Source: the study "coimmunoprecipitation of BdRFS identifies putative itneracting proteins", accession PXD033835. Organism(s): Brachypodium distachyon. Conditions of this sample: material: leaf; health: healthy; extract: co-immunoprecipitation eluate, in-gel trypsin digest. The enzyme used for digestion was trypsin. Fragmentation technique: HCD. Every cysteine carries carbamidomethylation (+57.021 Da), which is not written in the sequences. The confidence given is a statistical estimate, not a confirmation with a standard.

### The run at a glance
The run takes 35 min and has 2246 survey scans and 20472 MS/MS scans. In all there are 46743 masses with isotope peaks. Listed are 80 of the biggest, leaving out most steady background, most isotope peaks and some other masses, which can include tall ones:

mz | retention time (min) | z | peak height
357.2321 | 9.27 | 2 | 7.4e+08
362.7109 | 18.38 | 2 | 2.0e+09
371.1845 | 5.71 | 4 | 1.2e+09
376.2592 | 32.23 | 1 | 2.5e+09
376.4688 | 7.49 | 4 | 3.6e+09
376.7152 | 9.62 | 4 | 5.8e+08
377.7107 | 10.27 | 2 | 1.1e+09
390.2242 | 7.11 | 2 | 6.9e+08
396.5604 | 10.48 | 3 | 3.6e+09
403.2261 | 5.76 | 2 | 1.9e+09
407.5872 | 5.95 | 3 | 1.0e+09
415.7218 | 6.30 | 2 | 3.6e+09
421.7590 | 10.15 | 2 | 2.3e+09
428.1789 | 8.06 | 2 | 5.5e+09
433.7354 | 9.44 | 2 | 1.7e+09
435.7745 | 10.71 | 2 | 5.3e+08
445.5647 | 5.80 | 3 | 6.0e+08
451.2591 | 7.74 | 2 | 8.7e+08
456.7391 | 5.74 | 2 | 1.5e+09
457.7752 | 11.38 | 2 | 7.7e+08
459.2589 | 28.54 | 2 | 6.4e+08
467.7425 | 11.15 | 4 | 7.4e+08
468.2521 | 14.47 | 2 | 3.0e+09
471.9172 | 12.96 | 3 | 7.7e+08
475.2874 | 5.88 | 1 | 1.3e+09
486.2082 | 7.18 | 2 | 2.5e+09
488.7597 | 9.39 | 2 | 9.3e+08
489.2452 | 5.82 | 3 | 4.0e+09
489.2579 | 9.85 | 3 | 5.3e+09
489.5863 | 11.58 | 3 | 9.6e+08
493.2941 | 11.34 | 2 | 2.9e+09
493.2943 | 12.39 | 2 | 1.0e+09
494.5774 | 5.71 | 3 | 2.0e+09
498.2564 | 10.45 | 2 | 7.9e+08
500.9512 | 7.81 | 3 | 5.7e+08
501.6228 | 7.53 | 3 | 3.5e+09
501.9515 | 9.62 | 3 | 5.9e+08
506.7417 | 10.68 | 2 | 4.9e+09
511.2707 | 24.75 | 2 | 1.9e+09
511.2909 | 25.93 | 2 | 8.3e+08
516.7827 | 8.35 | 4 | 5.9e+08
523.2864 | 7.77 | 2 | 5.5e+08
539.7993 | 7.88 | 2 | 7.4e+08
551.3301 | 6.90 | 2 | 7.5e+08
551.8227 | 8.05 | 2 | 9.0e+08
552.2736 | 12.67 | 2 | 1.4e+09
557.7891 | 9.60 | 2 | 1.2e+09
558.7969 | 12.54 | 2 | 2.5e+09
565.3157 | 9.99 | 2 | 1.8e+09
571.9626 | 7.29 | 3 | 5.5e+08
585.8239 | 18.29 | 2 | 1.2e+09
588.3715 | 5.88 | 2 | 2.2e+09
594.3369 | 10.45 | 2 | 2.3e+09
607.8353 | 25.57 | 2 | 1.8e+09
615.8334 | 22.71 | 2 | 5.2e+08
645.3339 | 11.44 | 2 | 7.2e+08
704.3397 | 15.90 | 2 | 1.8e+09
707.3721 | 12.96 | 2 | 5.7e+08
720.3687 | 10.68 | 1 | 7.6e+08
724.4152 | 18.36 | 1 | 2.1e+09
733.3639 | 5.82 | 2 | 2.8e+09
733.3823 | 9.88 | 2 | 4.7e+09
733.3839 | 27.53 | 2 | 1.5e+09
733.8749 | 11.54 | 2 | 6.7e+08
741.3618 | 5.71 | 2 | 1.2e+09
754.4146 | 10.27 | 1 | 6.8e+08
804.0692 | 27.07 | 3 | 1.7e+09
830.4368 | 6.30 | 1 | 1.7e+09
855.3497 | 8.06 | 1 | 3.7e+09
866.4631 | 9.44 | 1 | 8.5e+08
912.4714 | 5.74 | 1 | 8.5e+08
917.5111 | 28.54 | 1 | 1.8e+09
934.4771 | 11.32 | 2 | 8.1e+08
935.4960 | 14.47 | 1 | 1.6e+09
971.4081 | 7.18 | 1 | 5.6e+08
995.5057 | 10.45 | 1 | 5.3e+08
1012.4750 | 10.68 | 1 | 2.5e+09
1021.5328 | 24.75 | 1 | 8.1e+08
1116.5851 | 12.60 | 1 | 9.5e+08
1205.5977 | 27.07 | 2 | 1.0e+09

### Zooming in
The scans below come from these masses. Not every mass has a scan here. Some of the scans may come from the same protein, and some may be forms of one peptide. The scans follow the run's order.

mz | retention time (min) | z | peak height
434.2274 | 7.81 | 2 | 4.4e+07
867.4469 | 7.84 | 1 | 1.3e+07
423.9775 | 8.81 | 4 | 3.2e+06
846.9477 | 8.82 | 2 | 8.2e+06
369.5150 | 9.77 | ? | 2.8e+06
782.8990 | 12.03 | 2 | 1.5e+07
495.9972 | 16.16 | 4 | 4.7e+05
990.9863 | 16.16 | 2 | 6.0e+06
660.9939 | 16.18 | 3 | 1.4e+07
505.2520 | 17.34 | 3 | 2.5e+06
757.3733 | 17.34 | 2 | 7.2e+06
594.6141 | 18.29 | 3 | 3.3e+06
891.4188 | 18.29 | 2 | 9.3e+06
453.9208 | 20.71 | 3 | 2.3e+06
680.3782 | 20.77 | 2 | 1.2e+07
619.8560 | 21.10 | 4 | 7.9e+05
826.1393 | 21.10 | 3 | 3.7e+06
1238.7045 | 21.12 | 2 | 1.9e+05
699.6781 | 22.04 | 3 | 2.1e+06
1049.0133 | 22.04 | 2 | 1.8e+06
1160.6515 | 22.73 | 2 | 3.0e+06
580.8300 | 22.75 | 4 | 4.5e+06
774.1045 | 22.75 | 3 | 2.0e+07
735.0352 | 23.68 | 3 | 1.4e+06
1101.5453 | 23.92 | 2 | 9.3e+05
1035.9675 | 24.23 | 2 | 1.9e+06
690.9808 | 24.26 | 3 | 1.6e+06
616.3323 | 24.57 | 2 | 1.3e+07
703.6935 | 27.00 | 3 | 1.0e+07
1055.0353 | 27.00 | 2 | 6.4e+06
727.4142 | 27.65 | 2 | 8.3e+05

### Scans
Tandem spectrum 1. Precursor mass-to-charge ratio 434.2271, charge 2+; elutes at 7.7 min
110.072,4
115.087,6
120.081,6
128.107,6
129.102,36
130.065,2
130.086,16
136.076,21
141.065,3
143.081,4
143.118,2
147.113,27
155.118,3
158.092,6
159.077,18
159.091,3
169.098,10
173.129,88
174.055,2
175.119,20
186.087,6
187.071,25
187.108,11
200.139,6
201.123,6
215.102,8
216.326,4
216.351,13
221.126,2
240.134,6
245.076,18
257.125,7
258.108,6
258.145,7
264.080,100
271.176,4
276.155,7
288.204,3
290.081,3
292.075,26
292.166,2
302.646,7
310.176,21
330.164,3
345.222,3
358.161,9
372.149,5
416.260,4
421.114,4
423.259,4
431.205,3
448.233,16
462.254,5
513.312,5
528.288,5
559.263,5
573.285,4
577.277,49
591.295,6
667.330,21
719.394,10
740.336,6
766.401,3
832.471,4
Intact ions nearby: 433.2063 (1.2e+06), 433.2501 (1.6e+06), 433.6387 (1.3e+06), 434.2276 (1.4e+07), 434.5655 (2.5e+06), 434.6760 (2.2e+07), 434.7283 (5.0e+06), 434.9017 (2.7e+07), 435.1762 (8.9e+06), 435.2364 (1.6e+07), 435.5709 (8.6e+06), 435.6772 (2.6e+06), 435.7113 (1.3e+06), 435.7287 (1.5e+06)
Proposed sequence: TVDEIYK
Estimated probability: 98%
Alternative assignments: n/a
Marked peaks: {"a2": 173.129, "y1-H2O": 129.102, "y1": 147.113, "imm(Y)": 136.076, "y2": 310.176, "y5": 667.330, "y1-NH3": 130.086, "internal-DEI": 358.161, "b2": 201.123, "y3": 423.259, "y6": 766.401, "y2-H2O": 292.166}

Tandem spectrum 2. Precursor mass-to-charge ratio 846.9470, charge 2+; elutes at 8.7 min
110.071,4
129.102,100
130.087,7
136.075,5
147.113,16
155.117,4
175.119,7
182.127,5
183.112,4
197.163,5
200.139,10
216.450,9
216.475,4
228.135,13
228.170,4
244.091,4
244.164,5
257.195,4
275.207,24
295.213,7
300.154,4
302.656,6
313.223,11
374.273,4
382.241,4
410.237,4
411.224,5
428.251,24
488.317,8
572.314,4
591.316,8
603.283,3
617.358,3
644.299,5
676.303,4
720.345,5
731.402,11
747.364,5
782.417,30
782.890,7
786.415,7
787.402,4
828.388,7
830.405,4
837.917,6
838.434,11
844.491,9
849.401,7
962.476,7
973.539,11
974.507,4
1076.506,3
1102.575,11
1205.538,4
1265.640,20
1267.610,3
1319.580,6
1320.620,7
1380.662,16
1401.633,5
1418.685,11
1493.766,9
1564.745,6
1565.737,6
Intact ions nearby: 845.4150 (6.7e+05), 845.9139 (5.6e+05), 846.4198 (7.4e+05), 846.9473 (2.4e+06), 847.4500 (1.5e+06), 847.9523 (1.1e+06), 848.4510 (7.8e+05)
Proposed sequence: KALDYEELNENVKK
Estimated probability: 99%
Alternative assignments: n/a
Marked peaks: {"y1-H2O": 129.102, "b4": 428.251, "y2": 275.207, "y10": 1265.640, "y1": 147.113, "y11": 1380.662, "internal-LN": 228.135, "b12": 1418.685, "parent-NH3 2+": 838.434, "b3": 313.223, "y8": 973.539, "y9": 1102.575, "y6": 731.402, "b2": 200.139, "y7": 844.491, "y12": 1493.766, "b5": 591.316, "y4": 488.317, "b3-H2O": 295.213, "b8": 962.476, "b7": 849.401, "y13 2+": 782.890, "y1-NH3": 130.087, "b2-H2O": 182.127, "imm(Y)": 136.075, "y12 2+": 747.364, "b12-NH3": 1401.633, "b6": 720.345, "b4-NH3": 411.224, "internal-NE": 244.091, "y3": 374.273, "b2-NH3": 183.112, "internal-VK": 228.170, "y2-H2O": 257.195, "internal-ALD": 300.154, "b4-H2O": 410.237, "b10 2+": 603.283, "b9": 1076.506, "y5": 617.358}

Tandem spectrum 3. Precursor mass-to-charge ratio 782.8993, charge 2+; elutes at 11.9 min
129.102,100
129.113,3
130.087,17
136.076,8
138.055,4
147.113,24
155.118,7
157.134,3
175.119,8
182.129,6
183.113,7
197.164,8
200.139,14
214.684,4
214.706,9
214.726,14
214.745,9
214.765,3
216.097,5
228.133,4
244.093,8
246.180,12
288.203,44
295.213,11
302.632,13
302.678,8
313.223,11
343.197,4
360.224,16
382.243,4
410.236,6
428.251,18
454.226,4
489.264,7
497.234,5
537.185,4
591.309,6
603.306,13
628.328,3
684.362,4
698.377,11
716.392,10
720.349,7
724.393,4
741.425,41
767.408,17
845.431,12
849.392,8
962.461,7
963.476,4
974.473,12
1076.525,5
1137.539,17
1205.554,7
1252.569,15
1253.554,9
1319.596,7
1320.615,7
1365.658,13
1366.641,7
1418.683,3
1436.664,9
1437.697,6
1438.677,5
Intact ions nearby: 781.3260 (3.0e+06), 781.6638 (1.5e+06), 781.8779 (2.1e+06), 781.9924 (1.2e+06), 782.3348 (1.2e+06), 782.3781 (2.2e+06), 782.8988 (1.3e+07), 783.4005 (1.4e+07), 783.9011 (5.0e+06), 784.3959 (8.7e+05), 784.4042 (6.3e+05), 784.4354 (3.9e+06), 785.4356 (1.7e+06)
Against scan 2, this peptide measures about 128.10 Da lighter. Recurring here: that scan's b3, b4, b5, b6, b7, b9, b12 and y1. Shifted by that mass: that scan's y3 to 246.180 (y2 here), y4 to 360.224 (y3 here), y5 to 489.264 (y4 here), y6 to 603.306 (y5 here), y7 to 716.392 (y6 here).
Proposed sequence: KALDYEELNENVK
Estimated probability: 99%
Alternative assignments: n/a
Marked peaks: {"y1-H2O": 129.102, "y1": 147.113, "b4": 428.251, "y1-NH3": 130.087, "y9": 1137.539, "y3": 360.224, "y10": 1252.569, "b2": 200.139, "y5": 603.306, "y11": 1365.658, "y2": 246.180, "y8": 974.473, "y7": 845.431, "b3-H2O": 295.213, "b3": 313.223, "y6-H2O": 698.377, "y6": 716.392, "y12": 1436.664, "imm(Y)": 136.076, "b7": 849.392, "internal-NE": 244.093, "b11": 1319.596, "b6": 720.349, "b2-NH3": 183.113, "b10": 1205.554, "y4": 489.264, "b2-H2O": 182.129, "b5": 591.309, "b4-H2O": 410.236, "b9": 1076.525, "internal-NE-CO": 216.097, "y3-NH3": 343.197, "internal-DYEE": 537.185, "internal-LN": 228.133, "b12": 1418.683}

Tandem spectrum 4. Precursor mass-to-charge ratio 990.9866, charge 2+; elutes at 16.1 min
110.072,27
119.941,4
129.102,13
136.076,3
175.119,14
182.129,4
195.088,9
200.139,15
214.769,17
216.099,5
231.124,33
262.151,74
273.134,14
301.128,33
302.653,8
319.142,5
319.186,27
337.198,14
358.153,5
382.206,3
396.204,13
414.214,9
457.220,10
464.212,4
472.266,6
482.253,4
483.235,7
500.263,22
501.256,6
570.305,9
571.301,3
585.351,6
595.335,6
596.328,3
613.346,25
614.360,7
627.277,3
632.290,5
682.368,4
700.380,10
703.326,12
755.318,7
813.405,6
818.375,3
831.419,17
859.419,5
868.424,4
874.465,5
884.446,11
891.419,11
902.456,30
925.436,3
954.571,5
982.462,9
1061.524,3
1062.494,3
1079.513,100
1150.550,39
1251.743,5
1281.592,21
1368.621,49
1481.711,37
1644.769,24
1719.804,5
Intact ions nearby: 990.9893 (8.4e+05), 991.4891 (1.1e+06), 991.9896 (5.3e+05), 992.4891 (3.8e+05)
Proposed sequence: AKHYLSMAPGGLGAYSDSR
Estimated probability: 99%
Alternative assignments: n/a
Marked peaks: {"y11": 1079.513, "y2": 262.151, "y14": 1368.621, "y12": 1150.550, "y15": 1481.711, "internal-HY": 301.128, "b8": 902.456, "b3-H2O": 319.186, "imm(H)": 110.072, "b5": 613.346, "y16": 1644.769, "b4": 500.263, "y13": 1281.592, "b7": 831.419, "b2": 200.139, "b3": 337.198, "y1": 175.119, "internal-HY-CO": 273.134, "b8-H2O": 884.446, "y17 2+": 891.419, "b6": 700.380, "y10": 982.462, "internal-HYL": 414.214, "b4-NH3": 483.235, "b7-H2O": 813.405, "a5": 585.351, "b5-H2O": 595.335, "a4": 472.266, "b17": 1719.804, "y13-H2O 2+": 632.290, "a8": 874.465, "y4": 464.212, "b4-H2O": 482.253, "y8": 868.424, "b6-H2O": 682.368, "b2-H2O": 182.129, "y5": 627.277, "y11-NH3": 1062.494, "imm(Y)": 136.076, "internal-PGGLG": 382.206, "y9": 925.436}

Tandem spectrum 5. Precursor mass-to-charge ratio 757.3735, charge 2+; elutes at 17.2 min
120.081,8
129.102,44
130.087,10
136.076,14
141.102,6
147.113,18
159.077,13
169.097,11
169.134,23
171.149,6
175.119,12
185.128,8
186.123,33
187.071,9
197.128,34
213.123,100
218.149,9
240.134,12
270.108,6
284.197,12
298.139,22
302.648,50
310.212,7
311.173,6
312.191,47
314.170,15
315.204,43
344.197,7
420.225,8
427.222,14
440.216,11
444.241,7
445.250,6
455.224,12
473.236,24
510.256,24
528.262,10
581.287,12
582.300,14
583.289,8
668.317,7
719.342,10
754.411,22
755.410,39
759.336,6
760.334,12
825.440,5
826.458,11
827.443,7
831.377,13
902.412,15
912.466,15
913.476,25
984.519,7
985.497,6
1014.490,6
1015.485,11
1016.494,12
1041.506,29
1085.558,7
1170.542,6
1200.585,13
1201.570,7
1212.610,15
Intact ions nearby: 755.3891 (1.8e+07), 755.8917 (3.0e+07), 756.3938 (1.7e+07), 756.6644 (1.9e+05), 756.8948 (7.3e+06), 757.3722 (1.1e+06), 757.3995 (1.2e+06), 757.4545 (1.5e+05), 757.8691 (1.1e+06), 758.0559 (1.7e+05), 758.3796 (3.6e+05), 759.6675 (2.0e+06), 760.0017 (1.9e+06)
Proposed sequence: SAGKEPDVFYCLK
Estimated probability: 99%
Alternative assignments: n/a
Marked peaks: {"y1-H2O": 129.102, "y8": 1041.506, "b5": 473.236, "y1": 147.113, "imm(Y)": 136.076, "b2": 159.077, "b5-H2O": 455.224, "y1-NH3": 130.087, "imm(F)": 120.081, "y3": 420.225, "y4": 583.289, "b4": 344.197, "y9": 1170.542}

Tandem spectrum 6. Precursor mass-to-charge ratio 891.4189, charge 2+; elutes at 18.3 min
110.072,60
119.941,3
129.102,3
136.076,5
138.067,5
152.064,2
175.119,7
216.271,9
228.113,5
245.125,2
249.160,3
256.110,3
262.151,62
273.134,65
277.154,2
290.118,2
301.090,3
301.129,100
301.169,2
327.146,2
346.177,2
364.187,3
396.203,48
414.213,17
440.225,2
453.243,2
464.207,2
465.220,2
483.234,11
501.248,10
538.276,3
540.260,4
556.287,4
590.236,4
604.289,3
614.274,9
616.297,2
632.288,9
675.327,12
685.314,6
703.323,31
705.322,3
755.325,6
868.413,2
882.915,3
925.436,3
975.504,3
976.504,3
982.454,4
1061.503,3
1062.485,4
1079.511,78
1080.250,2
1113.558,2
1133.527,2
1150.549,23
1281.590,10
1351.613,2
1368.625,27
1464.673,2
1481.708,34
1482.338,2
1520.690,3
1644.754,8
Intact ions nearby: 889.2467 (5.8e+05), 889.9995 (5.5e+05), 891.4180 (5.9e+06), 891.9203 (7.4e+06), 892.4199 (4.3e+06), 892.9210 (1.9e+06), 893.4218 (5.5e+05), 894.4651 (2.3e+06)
Against scan 4, the neutral mass is about 199.14 Da lighter. Recurring here: that scan's y9, y10, y11, y12, y13, y14, y15 and y16. Moved by the same mass: scan 4's b4 to 301.129 (b2 here), b5 to 414.213 (b3 here), b6 to 501.248 (b4 here), b7 to 632.288 (b5 here), b8 to 703.323 (b6 here).
Proposed sequence: HYLSMAPGGLGAYSDSR
Estimated probability: 99%
Alternative assignments: n/a
Marked peaks: {"b2": 301.129, "y11": 1079.511, "a2": 273.134, "y2": 262.151, "imm(H)": 110.072, "b3-H2O": 396.203, "y15": 1481.708, "b6": 703.323, "y14": 1368.625, "y12": 1150.549, "b3": 414.213, "a6": 675.327, "b4-H2O": 483.234, "y13": 1281.590, "b4": 501.248, "b5-H2O": 614.274, "b5": 632.288, "y16": 1644.754, "y1": 175.119, "b6-H2O": 685.314, "y7": 755.325, "imm(Y)": 136.076, "y10": 982.454, "y11-NH3": 1062.485, "y11 2+": 540.260, "a5": 604.289, "internal-YL-CO": 249.160, "internal-YLS": 364.187, "y11-H2O": 1061.503, "parent-NH3 2+": 882.915, "b15": 1520.690, "y9": 925.436, "y2-NH3": 245.125, "y4": 464.207, "internal-YL": 277.154, "y12-NH3": 1133.527, "internal-PGGLGA": 453.243, "y15-NH3": 1464.673, "internal-SMA": 290.118, "internal-YLS-H2O": 346.177, "y8": 868.413}

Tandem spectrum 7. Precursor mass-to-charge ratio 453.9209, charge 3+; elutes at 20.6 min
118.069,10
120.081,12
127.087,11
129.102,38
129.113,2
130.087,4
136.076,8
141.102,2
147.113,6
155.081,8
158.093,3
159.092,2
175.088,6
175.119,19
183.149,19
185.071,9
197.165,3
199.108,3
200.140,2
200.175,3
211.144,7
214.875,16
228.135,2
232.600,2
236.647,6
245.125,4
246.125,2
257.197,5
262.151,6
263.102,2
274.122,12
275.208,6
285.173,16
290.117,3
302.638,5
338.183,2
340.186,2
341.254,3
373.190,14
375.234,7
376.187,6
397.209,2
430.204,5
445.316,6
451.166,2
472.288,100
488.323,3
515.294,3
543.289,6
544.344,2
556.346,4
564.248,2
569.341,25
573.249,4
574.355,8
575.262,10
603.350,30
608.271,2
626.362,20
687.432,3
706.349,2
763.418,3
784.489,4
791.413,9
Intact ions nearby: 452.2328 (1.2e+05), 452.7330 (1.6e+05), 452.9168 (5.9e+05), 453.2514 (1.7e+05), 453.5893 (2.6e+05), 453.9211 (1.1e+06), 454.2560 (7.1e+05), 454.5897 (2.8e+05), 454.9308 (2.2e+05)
Proposed sequence: KVLFDMGPPISR
Estimated probability: 99%
Alternative assignments: n/a
Marked peaks: {"y4": 472.288, "b5": 603.350, "y5": 569.341, "y6": 626.362, "y1": 175.119, "y5 2+": 285.173, "imm(F)": 120.081, "internal-GP-CO": 127.087, "b7": 791.413, "internal-GP": 155.081, "b2-NH3": 211.144, "y3": 375.234, "y2": 262.151, "y4 2+": 236.647, "internal-LFD": 376.187, "y2-NH3": 245.125, "a7": 763.418, "b3": 341.254, "b4": 488.323, "y1-NH3": 158.093, "a2": 200.175, "internal-FDMG": 451.166, "y4-NH3 2+": 228.135, "internal-FD": 263.102, "imm(R)": 129.113}

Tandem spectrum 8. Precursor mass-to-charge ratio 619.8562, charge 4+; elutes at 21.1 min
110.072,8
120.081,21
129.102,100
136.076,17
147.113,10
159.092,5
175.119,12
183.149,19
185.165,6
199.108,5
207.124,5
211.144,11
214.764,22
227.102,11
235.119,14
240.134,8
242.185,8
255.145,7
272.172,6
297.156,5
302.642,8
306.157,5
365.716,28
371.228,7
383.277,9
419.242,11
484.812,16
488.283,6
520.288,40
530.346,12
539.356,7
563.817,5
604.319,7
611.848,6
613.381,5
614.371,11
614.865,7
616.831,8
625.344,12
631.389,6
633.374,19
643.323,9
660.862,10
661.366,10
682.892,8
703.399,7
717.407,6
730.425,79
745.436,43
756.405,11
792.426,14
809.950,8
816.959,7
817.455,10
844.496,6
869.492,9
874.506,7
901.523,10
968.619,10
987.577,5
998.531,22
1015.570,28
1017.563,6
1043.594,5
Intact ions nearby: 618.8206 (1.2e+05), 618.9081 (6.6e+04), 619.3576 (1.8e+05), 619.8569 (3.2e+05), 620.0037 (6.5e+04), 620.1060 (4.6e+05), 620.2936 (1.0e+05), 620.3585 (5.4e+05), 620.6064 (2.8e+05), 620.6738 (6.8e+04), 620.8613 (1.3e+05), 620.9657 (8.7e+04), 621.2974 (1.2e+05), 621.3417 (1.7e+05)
Proposed sequence: RIIFTNVGNPHALGQKPLTFPR
Estimated probability: 99%
Alternative assignments: n/a
Marked peaks: {"y6": 730.425, "b6": 745.436, "y4": 520.288, "b9": 1015.570, "y6 2+": 365.716, "b9-NH3": 998.531, "imm(F)": 120.081, "internal-PL-CO": 183.149, "y5": 633.374, "internal-PH": 235.119, "b4": 530.346, "y1": 175.119, "b11 2+": 625.344, "internal-PL": 211.144, "y3": 419.242, "y11 2+": 614.371, "y15 2+ M+1": 817.455, "b12 2+ M+1": 661.366, "b12 2+": 660.862, "b8": 901.523, "b3": 383.277, "b15 2+": 809.950, "b11-NH3 2+": 616.831, "y12 2+": 682.892, "imm(H)": 110.072, "y2-NH3": 255.145, "y15 2+": 816.959, "internal-PHALGQ": 604.319, "y2": 272.172, "b5": 631.389, "b13 2+": 717.407, "b7": 844.496, "y9": 1043.594, "a9": 987.577, "internal-PH-CO": 207.124, "internal-PHA": 306.157, "b5-H2O": 613.381}

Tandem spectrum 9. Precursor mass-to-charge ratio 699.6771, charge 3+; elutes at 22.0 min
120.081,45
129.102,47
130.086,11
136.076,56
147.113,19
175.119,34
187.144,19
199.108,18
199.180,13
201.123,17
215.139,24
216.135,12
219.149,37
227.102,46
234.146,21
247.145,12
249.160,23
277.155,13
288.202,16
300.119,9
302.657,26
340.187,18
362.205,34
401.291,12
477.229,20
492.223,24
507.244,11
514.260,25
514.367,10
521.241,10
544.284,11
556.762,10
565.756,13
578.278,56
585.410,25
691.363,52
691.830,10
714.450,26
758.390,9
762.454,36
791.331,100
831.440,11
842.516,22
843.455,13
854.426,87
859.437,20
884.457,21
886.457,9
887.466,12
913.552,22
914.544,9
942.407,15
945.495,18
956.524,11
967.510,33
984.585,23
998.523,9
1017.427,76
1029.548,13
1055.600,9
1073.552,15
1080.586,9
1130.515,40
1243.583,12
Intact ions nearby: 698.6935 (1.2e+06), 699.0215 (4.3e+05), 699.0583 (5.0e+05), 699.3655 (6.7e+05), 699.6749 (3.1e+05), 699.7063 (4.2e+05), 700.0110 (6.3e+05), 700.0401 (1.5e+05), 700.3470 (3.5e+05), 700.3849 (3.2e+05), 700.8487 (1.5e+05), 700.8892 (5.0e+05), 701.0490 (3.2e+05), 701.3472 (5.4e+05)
Proposed sequence: RDGYPSDPELIYLTDGASK
Estimated probability: 99%
Alternative assignments: n/a
Marked peaks: {"b7": 791.331, "y8": 854.426, "b9": 1017.427, "y6": 578.278, "imm(Y)": 136.076, "y7": 691.363, "y1-H2O": 129.102, "internal-PE": 227.102, "b10": 1130.515, "y4": 362.205, "y9": 967.510, "b4": 492.223, "internal-LT": 215.139, "internal-IY-CO": 249.160, "y2": 234.146, "y5": 477.229, "y1": 147.113, "internal-LT-CO": 187.144, "internal-PEL": 340.187, "internal-PE-CO": 199.108, "internal-IY": 277.155, "b10 2+": 565.756, "b11": 1243.583, "y2-H2O": 216.135, "y1-NH3": 130.086, "b10-H2O 2+": 556.762, "y10": 1080.586, "internal-PSD": 300.119}

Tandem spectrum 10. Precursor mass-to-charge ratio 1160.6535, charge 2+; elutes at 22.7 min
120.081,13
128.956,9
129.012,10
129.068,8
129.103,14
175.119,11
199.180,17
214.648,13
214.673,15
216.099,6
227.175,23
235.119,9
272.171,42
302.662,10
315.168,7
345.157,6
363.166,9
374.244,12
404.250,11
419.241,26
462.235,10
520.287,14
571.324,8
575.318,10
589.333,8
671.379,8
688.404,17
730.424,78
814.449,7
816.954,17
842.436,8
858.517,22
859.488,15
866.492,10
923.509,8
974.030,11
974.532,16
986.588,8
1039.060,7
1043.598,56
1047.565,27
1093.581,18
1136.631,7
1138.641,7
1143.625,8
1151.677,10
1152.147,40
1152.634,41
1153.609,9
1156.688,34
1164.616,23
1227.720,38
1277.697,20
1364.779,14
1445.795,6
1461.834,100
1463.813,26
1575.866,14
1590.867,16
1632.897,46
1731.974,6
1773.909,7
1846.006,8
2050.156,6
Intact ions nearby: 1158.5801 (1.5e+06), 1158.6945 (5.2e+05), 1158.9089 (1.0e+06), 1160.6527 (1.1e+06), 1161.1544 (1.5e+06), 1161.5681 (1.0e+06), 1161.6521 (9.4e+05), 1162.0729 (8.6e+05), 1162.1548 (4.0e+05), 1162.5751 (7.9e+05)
Relative to scan 8, this peptide measures about 156.10 Da lighter. Shared peaks include that scan's y1, y2, y3, y4, y6, y9 and y15 2+. Shifted by that mass: scan 8's b3 to 227.175 (b2 here), b4 to 374.244 (b3 here), b6 to 589.333 (b5 here), b7 to 688.404 (b6 here).
Proposed sequence: IIFTNVGNPHALGQKPLTFPR
Estimated probability: 99%
Alternative assignments: n/a
Marked peaks: {"y13": 1461.834, "y6": 730.424, "y9": 1043.598, "y15": 1632.897, "y2": 272.171, "parent-NH3 2+": 1152.147, "y11": 1227.720, "y10": 1156.688, "y19 2+": 1047.565, "y3": 419.241, "b11": 1164.616, "b2": 227.175, "y7": 858.517, "b12": 1277.697, "b10": 1093.581, "b6": 688.404, "y15 2+": 816.954, "a2": 199.180, "b15": 1590.867, "y18 2+ M+1": 974.532, "y4": 520.287, "y14": 1575.866, "y12": 1364.779, "imm(F)": 120.081, "b3": 374.244, "y1": 175.119, "y18 2+": 974.030, "internal-FTNV": 462.235, "y16 2+": 866.492, "internal-FTN": 363.166, "internal-PH": 235.119, "b5-H2O": 571.324, "b6-NH3": 671.379, "y17 2+": 923.509, "y8": 986.588, "b5": 589.333, "b8-NH3": 842.436, "y17": 1846.006, "y19-NH3 2+": 1039.060, "internal-TNV": 315.168, "internal-FTN-H2O": 345.157, "y16": 1731.974, "internal-TN": 216.099}

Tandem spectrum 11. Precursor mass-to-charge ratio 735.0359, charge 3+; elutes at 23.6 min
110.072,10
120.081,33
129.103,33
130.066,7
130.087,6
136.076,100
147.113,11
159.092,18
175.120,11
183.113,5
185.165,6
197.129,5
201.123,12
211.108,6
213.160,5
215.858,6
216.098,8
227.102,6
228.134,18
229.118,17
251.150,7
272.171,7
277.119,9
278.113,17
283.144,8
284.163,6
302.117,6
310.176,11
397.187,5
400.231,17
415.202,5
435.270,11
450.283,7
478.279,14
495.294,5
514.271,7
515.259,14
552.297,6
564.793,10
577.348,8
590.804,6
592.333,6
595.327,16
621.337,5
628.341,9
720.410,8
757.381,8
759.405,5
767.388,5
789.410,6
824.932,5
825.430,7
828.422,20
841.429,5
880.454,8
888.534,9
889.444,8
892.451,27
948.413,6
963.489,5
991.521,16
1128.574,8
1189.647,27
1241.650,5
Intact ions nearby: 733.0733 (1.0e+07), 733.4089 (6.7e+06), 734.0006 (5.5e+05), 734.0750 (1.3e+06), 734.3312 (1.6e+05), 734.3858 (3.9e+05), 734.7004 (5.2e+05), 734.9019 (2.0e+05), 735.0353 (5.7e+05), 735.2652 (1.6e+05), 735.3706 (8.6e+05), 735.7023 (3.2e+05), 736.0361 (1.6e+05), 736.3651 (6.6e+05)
Proposed sequence: GGYFEMTNIPPKTVDEIYK isolated at M+1
Estimated probability: 90%
Alternative assignments: n/a
Marked peaks: {"imm(Y)": 136.076, "y1-H2O": 129.103, "imm(F)": 120.081, "y10": 1189.647, "b3": 278.113, "y10 2+": 595.327, "y1": 147.113, "y2": 310.176, "y15 2+": 889.444, "y15-H2O 2+": 880.454, "y14 2+ M+1": 825.430, "y1-NH3": 130.087, "y4": 552.297, "y14 2+": 824.932, "y13 2+": 759.405}

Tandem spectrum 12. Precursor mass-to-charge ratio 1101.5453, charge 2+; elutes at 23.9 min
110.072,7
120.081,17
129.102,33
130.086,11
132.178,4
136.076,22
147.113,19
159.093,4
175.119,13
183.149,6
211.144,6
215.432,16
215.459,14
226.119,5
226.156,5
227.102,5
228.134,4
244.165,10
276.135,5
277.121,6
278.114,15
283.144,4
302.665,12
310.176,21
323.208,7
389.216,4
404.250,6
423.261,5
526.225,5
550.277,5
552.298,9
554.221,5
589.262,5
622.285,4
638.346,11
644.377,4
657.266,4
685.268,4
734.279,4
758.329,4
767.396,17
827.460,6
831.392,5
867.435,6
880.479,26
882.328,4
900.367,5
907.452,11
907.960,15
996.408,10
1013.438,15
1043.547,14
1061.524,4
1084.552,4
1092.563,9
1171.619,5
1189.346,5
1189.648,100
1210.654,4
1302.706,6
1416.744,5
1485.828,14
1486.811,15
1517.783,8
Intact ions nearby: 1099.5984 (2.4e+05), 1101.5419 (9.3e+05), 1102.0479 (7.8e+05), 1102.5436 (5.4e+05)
Relative to scan 1, the neutral mass is about 1334.64 Da heavier. Shared peaks include scan 1's y1, y2 and y3.
Proposed sequence: GGYFEMTNIPPKTVDEIYK
Estimated probability: 99%
Alternative assignments: n/a
Marked peaks: {"y10": 1189.648, "y1-H2O": 129.102, "imm(Y)": 136.076, "y2": 310.176, "y1": 147.113, "imm(F)": 120.081, "b9": 1013.438, "b3": 278.114, "y1-NH3": 130.086, "internal-PPKTVD": 638.346, "b9-NH3": 996.408, "y4": 552.298, "internal-PPK": 323.208, "internal-IP-CO": 183.149, "internal-IP": 211.144, "y7": 867.435, "y11": 1302.706, "b8": 900.367, "y3": 423.261, "a5": 526.225, "y10-H2O": 1171.619, "b5": 554.221, "internal-PK": 226.156, "a6": 657.266, "b8-H2O": 882.328, "internal-NI": 228.134, "b6": 685.268}

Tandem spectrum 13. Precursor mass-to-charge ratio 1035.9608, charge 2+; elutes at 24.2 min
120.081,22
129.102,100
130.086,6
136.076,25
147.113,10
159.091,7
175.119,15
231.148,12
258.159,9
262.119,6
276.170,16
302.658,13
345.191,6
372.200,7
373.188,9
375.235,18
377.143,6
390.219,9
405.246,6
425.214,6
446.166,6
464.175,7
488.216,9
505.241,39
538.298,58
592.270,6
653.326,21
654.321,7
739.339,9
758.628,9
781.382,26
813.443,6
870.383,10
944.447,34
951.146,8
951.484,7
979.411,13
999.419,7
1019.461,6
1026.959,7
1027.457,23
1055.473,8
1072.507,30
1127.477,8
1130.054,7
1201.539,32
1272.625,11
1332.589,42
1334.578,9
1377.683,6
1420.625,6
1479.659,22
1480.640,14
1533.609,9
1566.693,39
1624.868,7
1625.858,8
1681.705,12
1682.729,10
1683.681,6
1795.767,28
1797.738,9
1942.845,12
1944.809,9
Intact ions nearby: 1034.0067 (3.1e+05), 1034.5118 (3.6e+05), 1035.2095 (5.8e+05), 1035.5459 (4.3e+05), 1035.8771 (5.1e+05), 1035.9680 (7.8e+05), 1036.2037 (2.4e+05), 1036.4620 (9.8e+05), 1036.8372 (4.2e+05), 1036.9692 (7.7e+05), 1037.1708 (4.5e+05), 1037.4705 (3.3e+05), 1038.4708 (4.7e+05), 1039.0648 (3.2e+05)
Proposed sequence: KFNDSFMEQYQDYSRL
Estimated probability: 90%
Alternative assignments: n/a
Marked peaks: {"y4": 538.298, "y10": 1332.589, "b4": 505.241, "y12": 1566.693, "y7": 944.447, "y9": 1201.539, "y8": 1072.507, "y14": 1795.767, "y6": 781.382, "imm(Y)": 136.076, "parent-NH3 2+": 1027.457, "imm(F)": 120.081, "y11": 1479.659, "y5": 653.326, "y3": 375.235, "b2": 276.170, "y13": 1681.705, "y15": 1942.845, "b7": 870.383, "b3": 390.219, "b3-NH3": 373.188, "b4-NH3": 488.216, "b2-H2O": 258.159, "b6": 739.339, "b12": 1533.609, "y8-NH3": 1055.473, "b9": 1127.477, "b8": 999.419, "internal-FNDS": 464.175, "parent-H2O 2+": 1026.959, "b3-H2O": 372.200, "b5": 592.270, "internal-FND": 377.143, "internal-FN": 262.119}

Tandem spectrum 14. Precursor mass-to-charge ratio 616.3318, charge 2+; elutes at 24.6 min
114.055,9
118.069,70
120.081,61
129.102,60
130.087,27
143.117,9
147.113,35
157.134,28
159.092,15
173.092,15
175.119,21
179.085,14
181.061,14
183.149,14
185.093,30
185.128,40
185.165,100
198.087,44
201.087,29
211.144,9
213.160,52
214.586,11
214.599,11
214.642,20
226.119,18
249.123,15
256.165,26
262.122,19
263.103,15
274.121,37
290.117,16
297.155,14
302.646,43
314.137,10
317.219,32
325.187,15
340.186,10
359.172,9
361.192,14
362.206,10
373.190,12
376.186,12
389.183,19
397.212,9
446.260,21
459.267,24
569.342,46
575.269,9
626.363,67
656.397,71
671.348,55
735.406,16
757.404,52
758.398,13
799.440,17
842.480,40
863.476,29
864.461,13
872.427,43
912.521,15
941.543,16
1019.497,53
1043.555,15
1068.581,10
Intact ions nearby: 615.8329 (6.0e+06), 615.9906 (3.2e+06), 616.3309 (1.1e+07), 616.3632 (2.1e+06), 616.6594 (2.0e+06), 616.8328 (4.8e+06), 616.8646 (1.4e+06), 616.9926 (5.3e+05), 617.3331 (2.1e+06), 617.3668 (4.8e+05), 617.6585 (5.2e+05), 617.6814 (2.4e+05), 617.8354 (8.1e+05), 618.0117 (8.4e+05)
Against scan 7, the neutral mass is about 128.09 Da lighter. Recurring here: that scan's y1, y5 and y6. Shifted by that mass: that scan's b3 to 213.160 (b2 here).
Proposed sequence: VLFDMGPPISR
Estimated probability: 99%
Alternative assignments: n/a
Marked peaks: {"a2": 185.165, "y6": 626.363, "imm(F)": 120.081, "y9": 1019.497, "b2": 213.160, "y7": 757.404, "y5": 569.342, "y8": 872.427, "y1": 175.119, "internal-LFD": 376.186}

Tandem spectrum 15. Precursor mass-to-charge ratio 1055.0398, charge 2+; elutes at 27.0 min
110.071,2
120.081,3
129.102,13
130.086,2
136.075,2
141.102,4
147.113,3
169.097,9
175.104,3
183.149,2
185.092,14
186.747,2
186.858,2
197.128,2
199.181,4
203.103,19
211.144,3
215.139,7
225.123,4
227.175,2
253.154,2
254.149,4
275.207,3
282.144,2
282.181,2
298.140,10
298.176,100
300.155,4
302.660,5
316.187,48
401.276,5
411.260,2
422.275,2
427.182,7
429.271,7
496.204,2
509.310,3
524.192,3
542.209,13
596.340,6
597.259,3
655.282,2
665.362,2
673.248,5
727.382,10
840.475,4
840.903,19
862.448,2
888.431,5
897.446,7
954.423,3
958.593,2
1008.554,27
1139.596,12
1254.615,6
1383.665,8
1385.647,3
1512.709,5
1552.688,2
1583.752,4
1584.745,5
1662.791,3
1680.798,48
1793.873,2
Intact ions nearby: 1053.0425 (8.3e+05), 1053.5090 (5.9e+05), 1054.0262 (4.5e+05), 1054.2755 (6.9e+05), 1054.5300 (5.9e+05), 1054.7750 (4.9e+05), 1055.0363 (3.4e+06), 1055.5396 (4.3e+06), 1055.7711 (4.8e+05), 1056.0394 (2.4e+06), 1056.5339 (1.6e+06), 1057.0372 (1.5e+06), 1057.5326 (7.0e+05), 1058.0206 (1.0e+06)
Proposed sequence: TTILPAEEDMPAIMSSFKK
Estimated probability: 99%
Alternative assignments: n/a
Marked peaks: {"b3-H2O": 298.176, "b3": 316.187, "y15": 1680.798, "y9": 1008.554, "b2": 203.103, "y15 2+": 840.903, "b2-H2O": 185.092, "internal-PAEED": 542.209, "y1-H2O": 129.102, "y10": 1139.596, "y6": 727.382, "internal-PAE": 298.140, "internal-PA": 169.097, "y12": 1383.665, "b4": 429.271, "internal-TI": 215.139, "y16 2+": 897.446, "internal-PAEE": 427.182, "y11": 1254.615, "y5": 596.340, "internal-PAEEDM": 673.248, "y16-H2O 2+": 888.431, "y13": 1512.709, "a4": 401.276, "y14 M+1": 1584.745, "y14": 1583.752, "internal-PA-CO": 141.102, "internal-IL-CO": 199.181, "y4": 509.310, "y2": 275.207, "y15-H2O": 1662.791, "y1": 147.113, "internal-LP": 211.144, "imm(F)": 120.081, "internal-LP-CO": 183.149, "internal-IL": 227.175, "b4-H2O": 411.260, "y1-NH3": 130.086, "internal-TI-H2O": 197.128, "y16": 1793.873, "y3": 422.275, "internal-LPA": 282.181}

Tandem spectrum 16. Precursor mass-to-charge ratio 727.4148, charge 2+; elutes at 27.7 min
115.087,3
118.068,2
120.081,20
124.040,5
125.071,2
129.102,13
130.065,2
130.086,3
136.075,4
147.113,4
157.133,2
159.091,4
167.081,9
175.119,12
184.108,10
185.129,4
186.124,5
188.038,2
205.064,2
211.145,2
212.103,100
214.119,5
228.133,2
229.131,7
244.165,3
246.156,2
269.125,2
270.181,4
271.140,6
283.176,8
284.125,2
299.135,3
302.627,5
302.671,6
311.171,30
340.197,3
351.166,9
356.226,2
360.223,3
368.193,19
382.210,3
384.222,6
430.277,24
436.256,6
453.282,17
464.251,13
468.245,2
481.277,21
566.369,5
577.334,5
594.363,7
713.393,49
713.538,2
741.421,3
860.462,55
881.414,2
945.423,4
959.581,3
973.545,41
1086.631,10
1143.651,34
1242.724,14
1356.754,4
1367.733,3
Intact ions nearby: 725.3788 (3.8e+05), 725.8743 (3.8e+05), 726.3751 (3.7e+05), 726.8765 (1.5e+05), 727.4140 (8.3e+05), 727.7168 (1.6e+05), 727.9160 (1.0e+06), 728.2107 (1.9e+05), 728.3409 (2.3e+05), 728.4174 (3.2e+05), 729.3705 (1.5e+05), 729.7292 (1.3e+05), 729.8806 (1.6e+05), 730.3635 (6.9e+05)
Proposed sequence: PNVGLIFPADAIAR
Estimated probability: 99%
Alternative assignments: n/a
Marked peaks: {"b2": 212.103, "y8": 860.462, "y7": 713.393, "y9": 973.545, "y11": 1143.651, "b3": 311.171, "y4": 430.277, "b5": 481.277, "imm(F)": 120.081, "b4": 368.193, "a5": 453.282, "y12": 1242.724, "b5-NH3": 464.251, "y1": 175.119, "y10": 1086.631, "a2": 184.108, "b4-NH3": 351.166, "a3": 283.176, "b6": 594.363, "y2-NH3": 229.131, "internal-NVGL": 384.222, "internal-NVG": 271.140, "a6": 566.369, "internal-NV-CO": 186.124, "b6-NH3": 577.334, "internal-NV": 214.119, "y13": 1356.754, "internal-AI": 185.129, "internal-VGL": 270.181, "a4": 340.197, "internal-AI-CO": 157.133, "y2": 246.156, "internal-PADAI": 468.245, "internal-PAD": 284.125}

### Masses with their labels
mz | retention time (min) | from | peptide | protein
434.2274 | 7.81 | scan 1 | TVDEIYK | Alanine aminotransferase 2 (A0A2K2DSF5)
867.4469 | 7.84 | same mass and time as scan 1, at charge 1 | TVDEIYK | Alanine aminotransferase 2 (A0A2K2DSF5)
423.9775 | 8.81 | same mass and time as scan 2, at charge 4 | KALDYEELNENVKK | Alanine aminotransferase 2 (A0A2K2DSF5)
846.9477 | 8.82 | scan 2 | KALDYEELNENVKK | Alanine aminotransferase 2 (A0A2K2DSF5)
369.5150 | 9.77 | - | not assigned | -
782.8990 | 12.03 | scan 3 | KALDYEELNENVK | Alanine aminotransferase 2 (A0A2K2DSF5)
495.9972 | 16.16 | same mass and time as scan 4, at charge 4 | AKHYLSMAPGGLGAYSDSR | Alanine aminotransferase 2 (A0A2K2DSF5)
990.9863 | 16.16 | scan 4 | AKHYLSMAPGGLGAYSDSR | Alanine aminotransferase 2 (A0A2K2DSF5)
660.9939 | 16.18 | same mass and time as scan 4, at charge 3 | AKHYLSMAPGGLGAYSDSR | Alanine aminotransferase 2 (A0A2K2DSF5)
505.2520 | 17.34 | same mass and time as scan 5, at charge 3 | SAGKEPDVFYCLK | Alanine aminotransferase 2 (A0A2K2DSF5)
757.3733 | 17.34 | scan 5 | SAGKEPDVFYCLK | Alanine aminotransferase 2 (A0A2K2DSF5)
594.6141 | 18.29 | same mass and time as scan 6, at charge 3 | HYLSMAPGGLGAYSDSR | Alanine aminotransferase 2 (A0A2K2DSF5)
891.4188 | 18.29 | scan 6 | HYLSMAPGGLGAYSDSR | Alanine aminotransferase 2 (A0A2K2DSF5)
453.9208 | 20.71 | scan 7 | KVLFDMGPPISR | Alanine aminotransferase 2 (A0A2K2DSF5)
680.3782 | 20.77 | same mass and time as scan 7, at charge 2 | KVLFDMGPPISR | Alanine aminotransferase 2 (A0A2K2DSF5)
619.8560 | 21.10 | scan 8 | RIIFTNVGNPHALGQKPLTFPR | Alanine aminotransferase 2 (A0A2K2DSF5)
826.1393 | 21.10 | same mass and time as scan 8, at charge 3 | RIIFTNVGNPHALGQKPLTFPR | Alanine aminotransferase 2 (A0A2K2DSF5)
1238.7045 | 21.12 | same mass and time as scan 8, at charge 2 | RIIFTNVGNPHALGQKPLTFPR | Alanine aminotransferase 2 (A0A2K2DSF5)
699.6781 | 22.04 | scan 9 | RDGYPSDPELIYLTDGASK | Alanine aminotransferase 2 (A0A2K2DSF5)
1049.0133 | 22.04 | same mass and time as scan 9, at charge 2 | RDGYPSDPELIYLTDGASK | Alanine aminotransferase 2 (A0A2K2DSF5)
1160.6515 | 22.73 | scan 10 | IIFTNVGNPHALGQKPLTFPR | Alanine aminotransferase 2 (A0A2K2DSF5)
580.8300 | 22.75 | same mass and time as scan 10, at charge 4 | IIFTNVGNPHALGQKPLTFPR | Alanine aminotransferase 2 (A0A2K2DSF5)
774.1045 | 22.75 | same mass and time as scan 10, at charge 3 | IIFTNVGNPHALGQKPLTFPR | Alanine aminotransferase 2 (A0A2K2DSF5)
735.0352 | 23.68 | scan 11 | GGYFEMTNIPPKTVDEIYK isolated at M+1 | Alanine aminotransferase 2 (A0A2K2DSF5)
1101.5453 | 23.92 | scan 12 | GGYFEMTNIPPKTVDEIYK | Alanine aminotransferase 2 (A0A2K2DSF5)
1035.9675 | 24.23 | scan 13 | KFNDSFMEQYQDYSRL | Alanine aminotransferase 2 (A0A2K2DSF5)
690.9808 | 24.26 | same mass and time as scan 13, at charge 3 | KFNDSFMEQYQDYSRL | Alanine aminotransferase 2 (A0A2K2DSF5)
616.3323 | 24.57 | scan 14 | VLFDMGPPISR | Alanine aminotransferase 2 (A0A2K2DSF5)
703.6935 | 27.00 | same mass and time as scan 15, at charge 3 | TTILPAEEDMPAIMSSFKK | Alanine aminotransferase 2 (A0A2K2DSF5)
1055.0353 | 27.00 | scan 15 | TTILPAEEDMPAIMSSFKK | Alanine aminotransferase 2 (A0A2K2DSF5)
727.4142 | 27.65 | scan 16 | PNVGLIFPADAIAR | Alanine aminotransferase 2 (A0A2K2DSF5)

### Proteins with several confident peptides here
- Scans 1, 2, 3, 4, 5, 6, 7, 8, 9, 10, 11, 12, 13, 14, 15 and 16: 15 peptides of Alanine aminotransferase 2 (BRADI_1g59220v3, A0A2K2DSF5). These scans cover residues 4-17, 39-60, 75-107, 123-141, 268-279, 301-319, 407-419 and 445-478 of its 478 residues.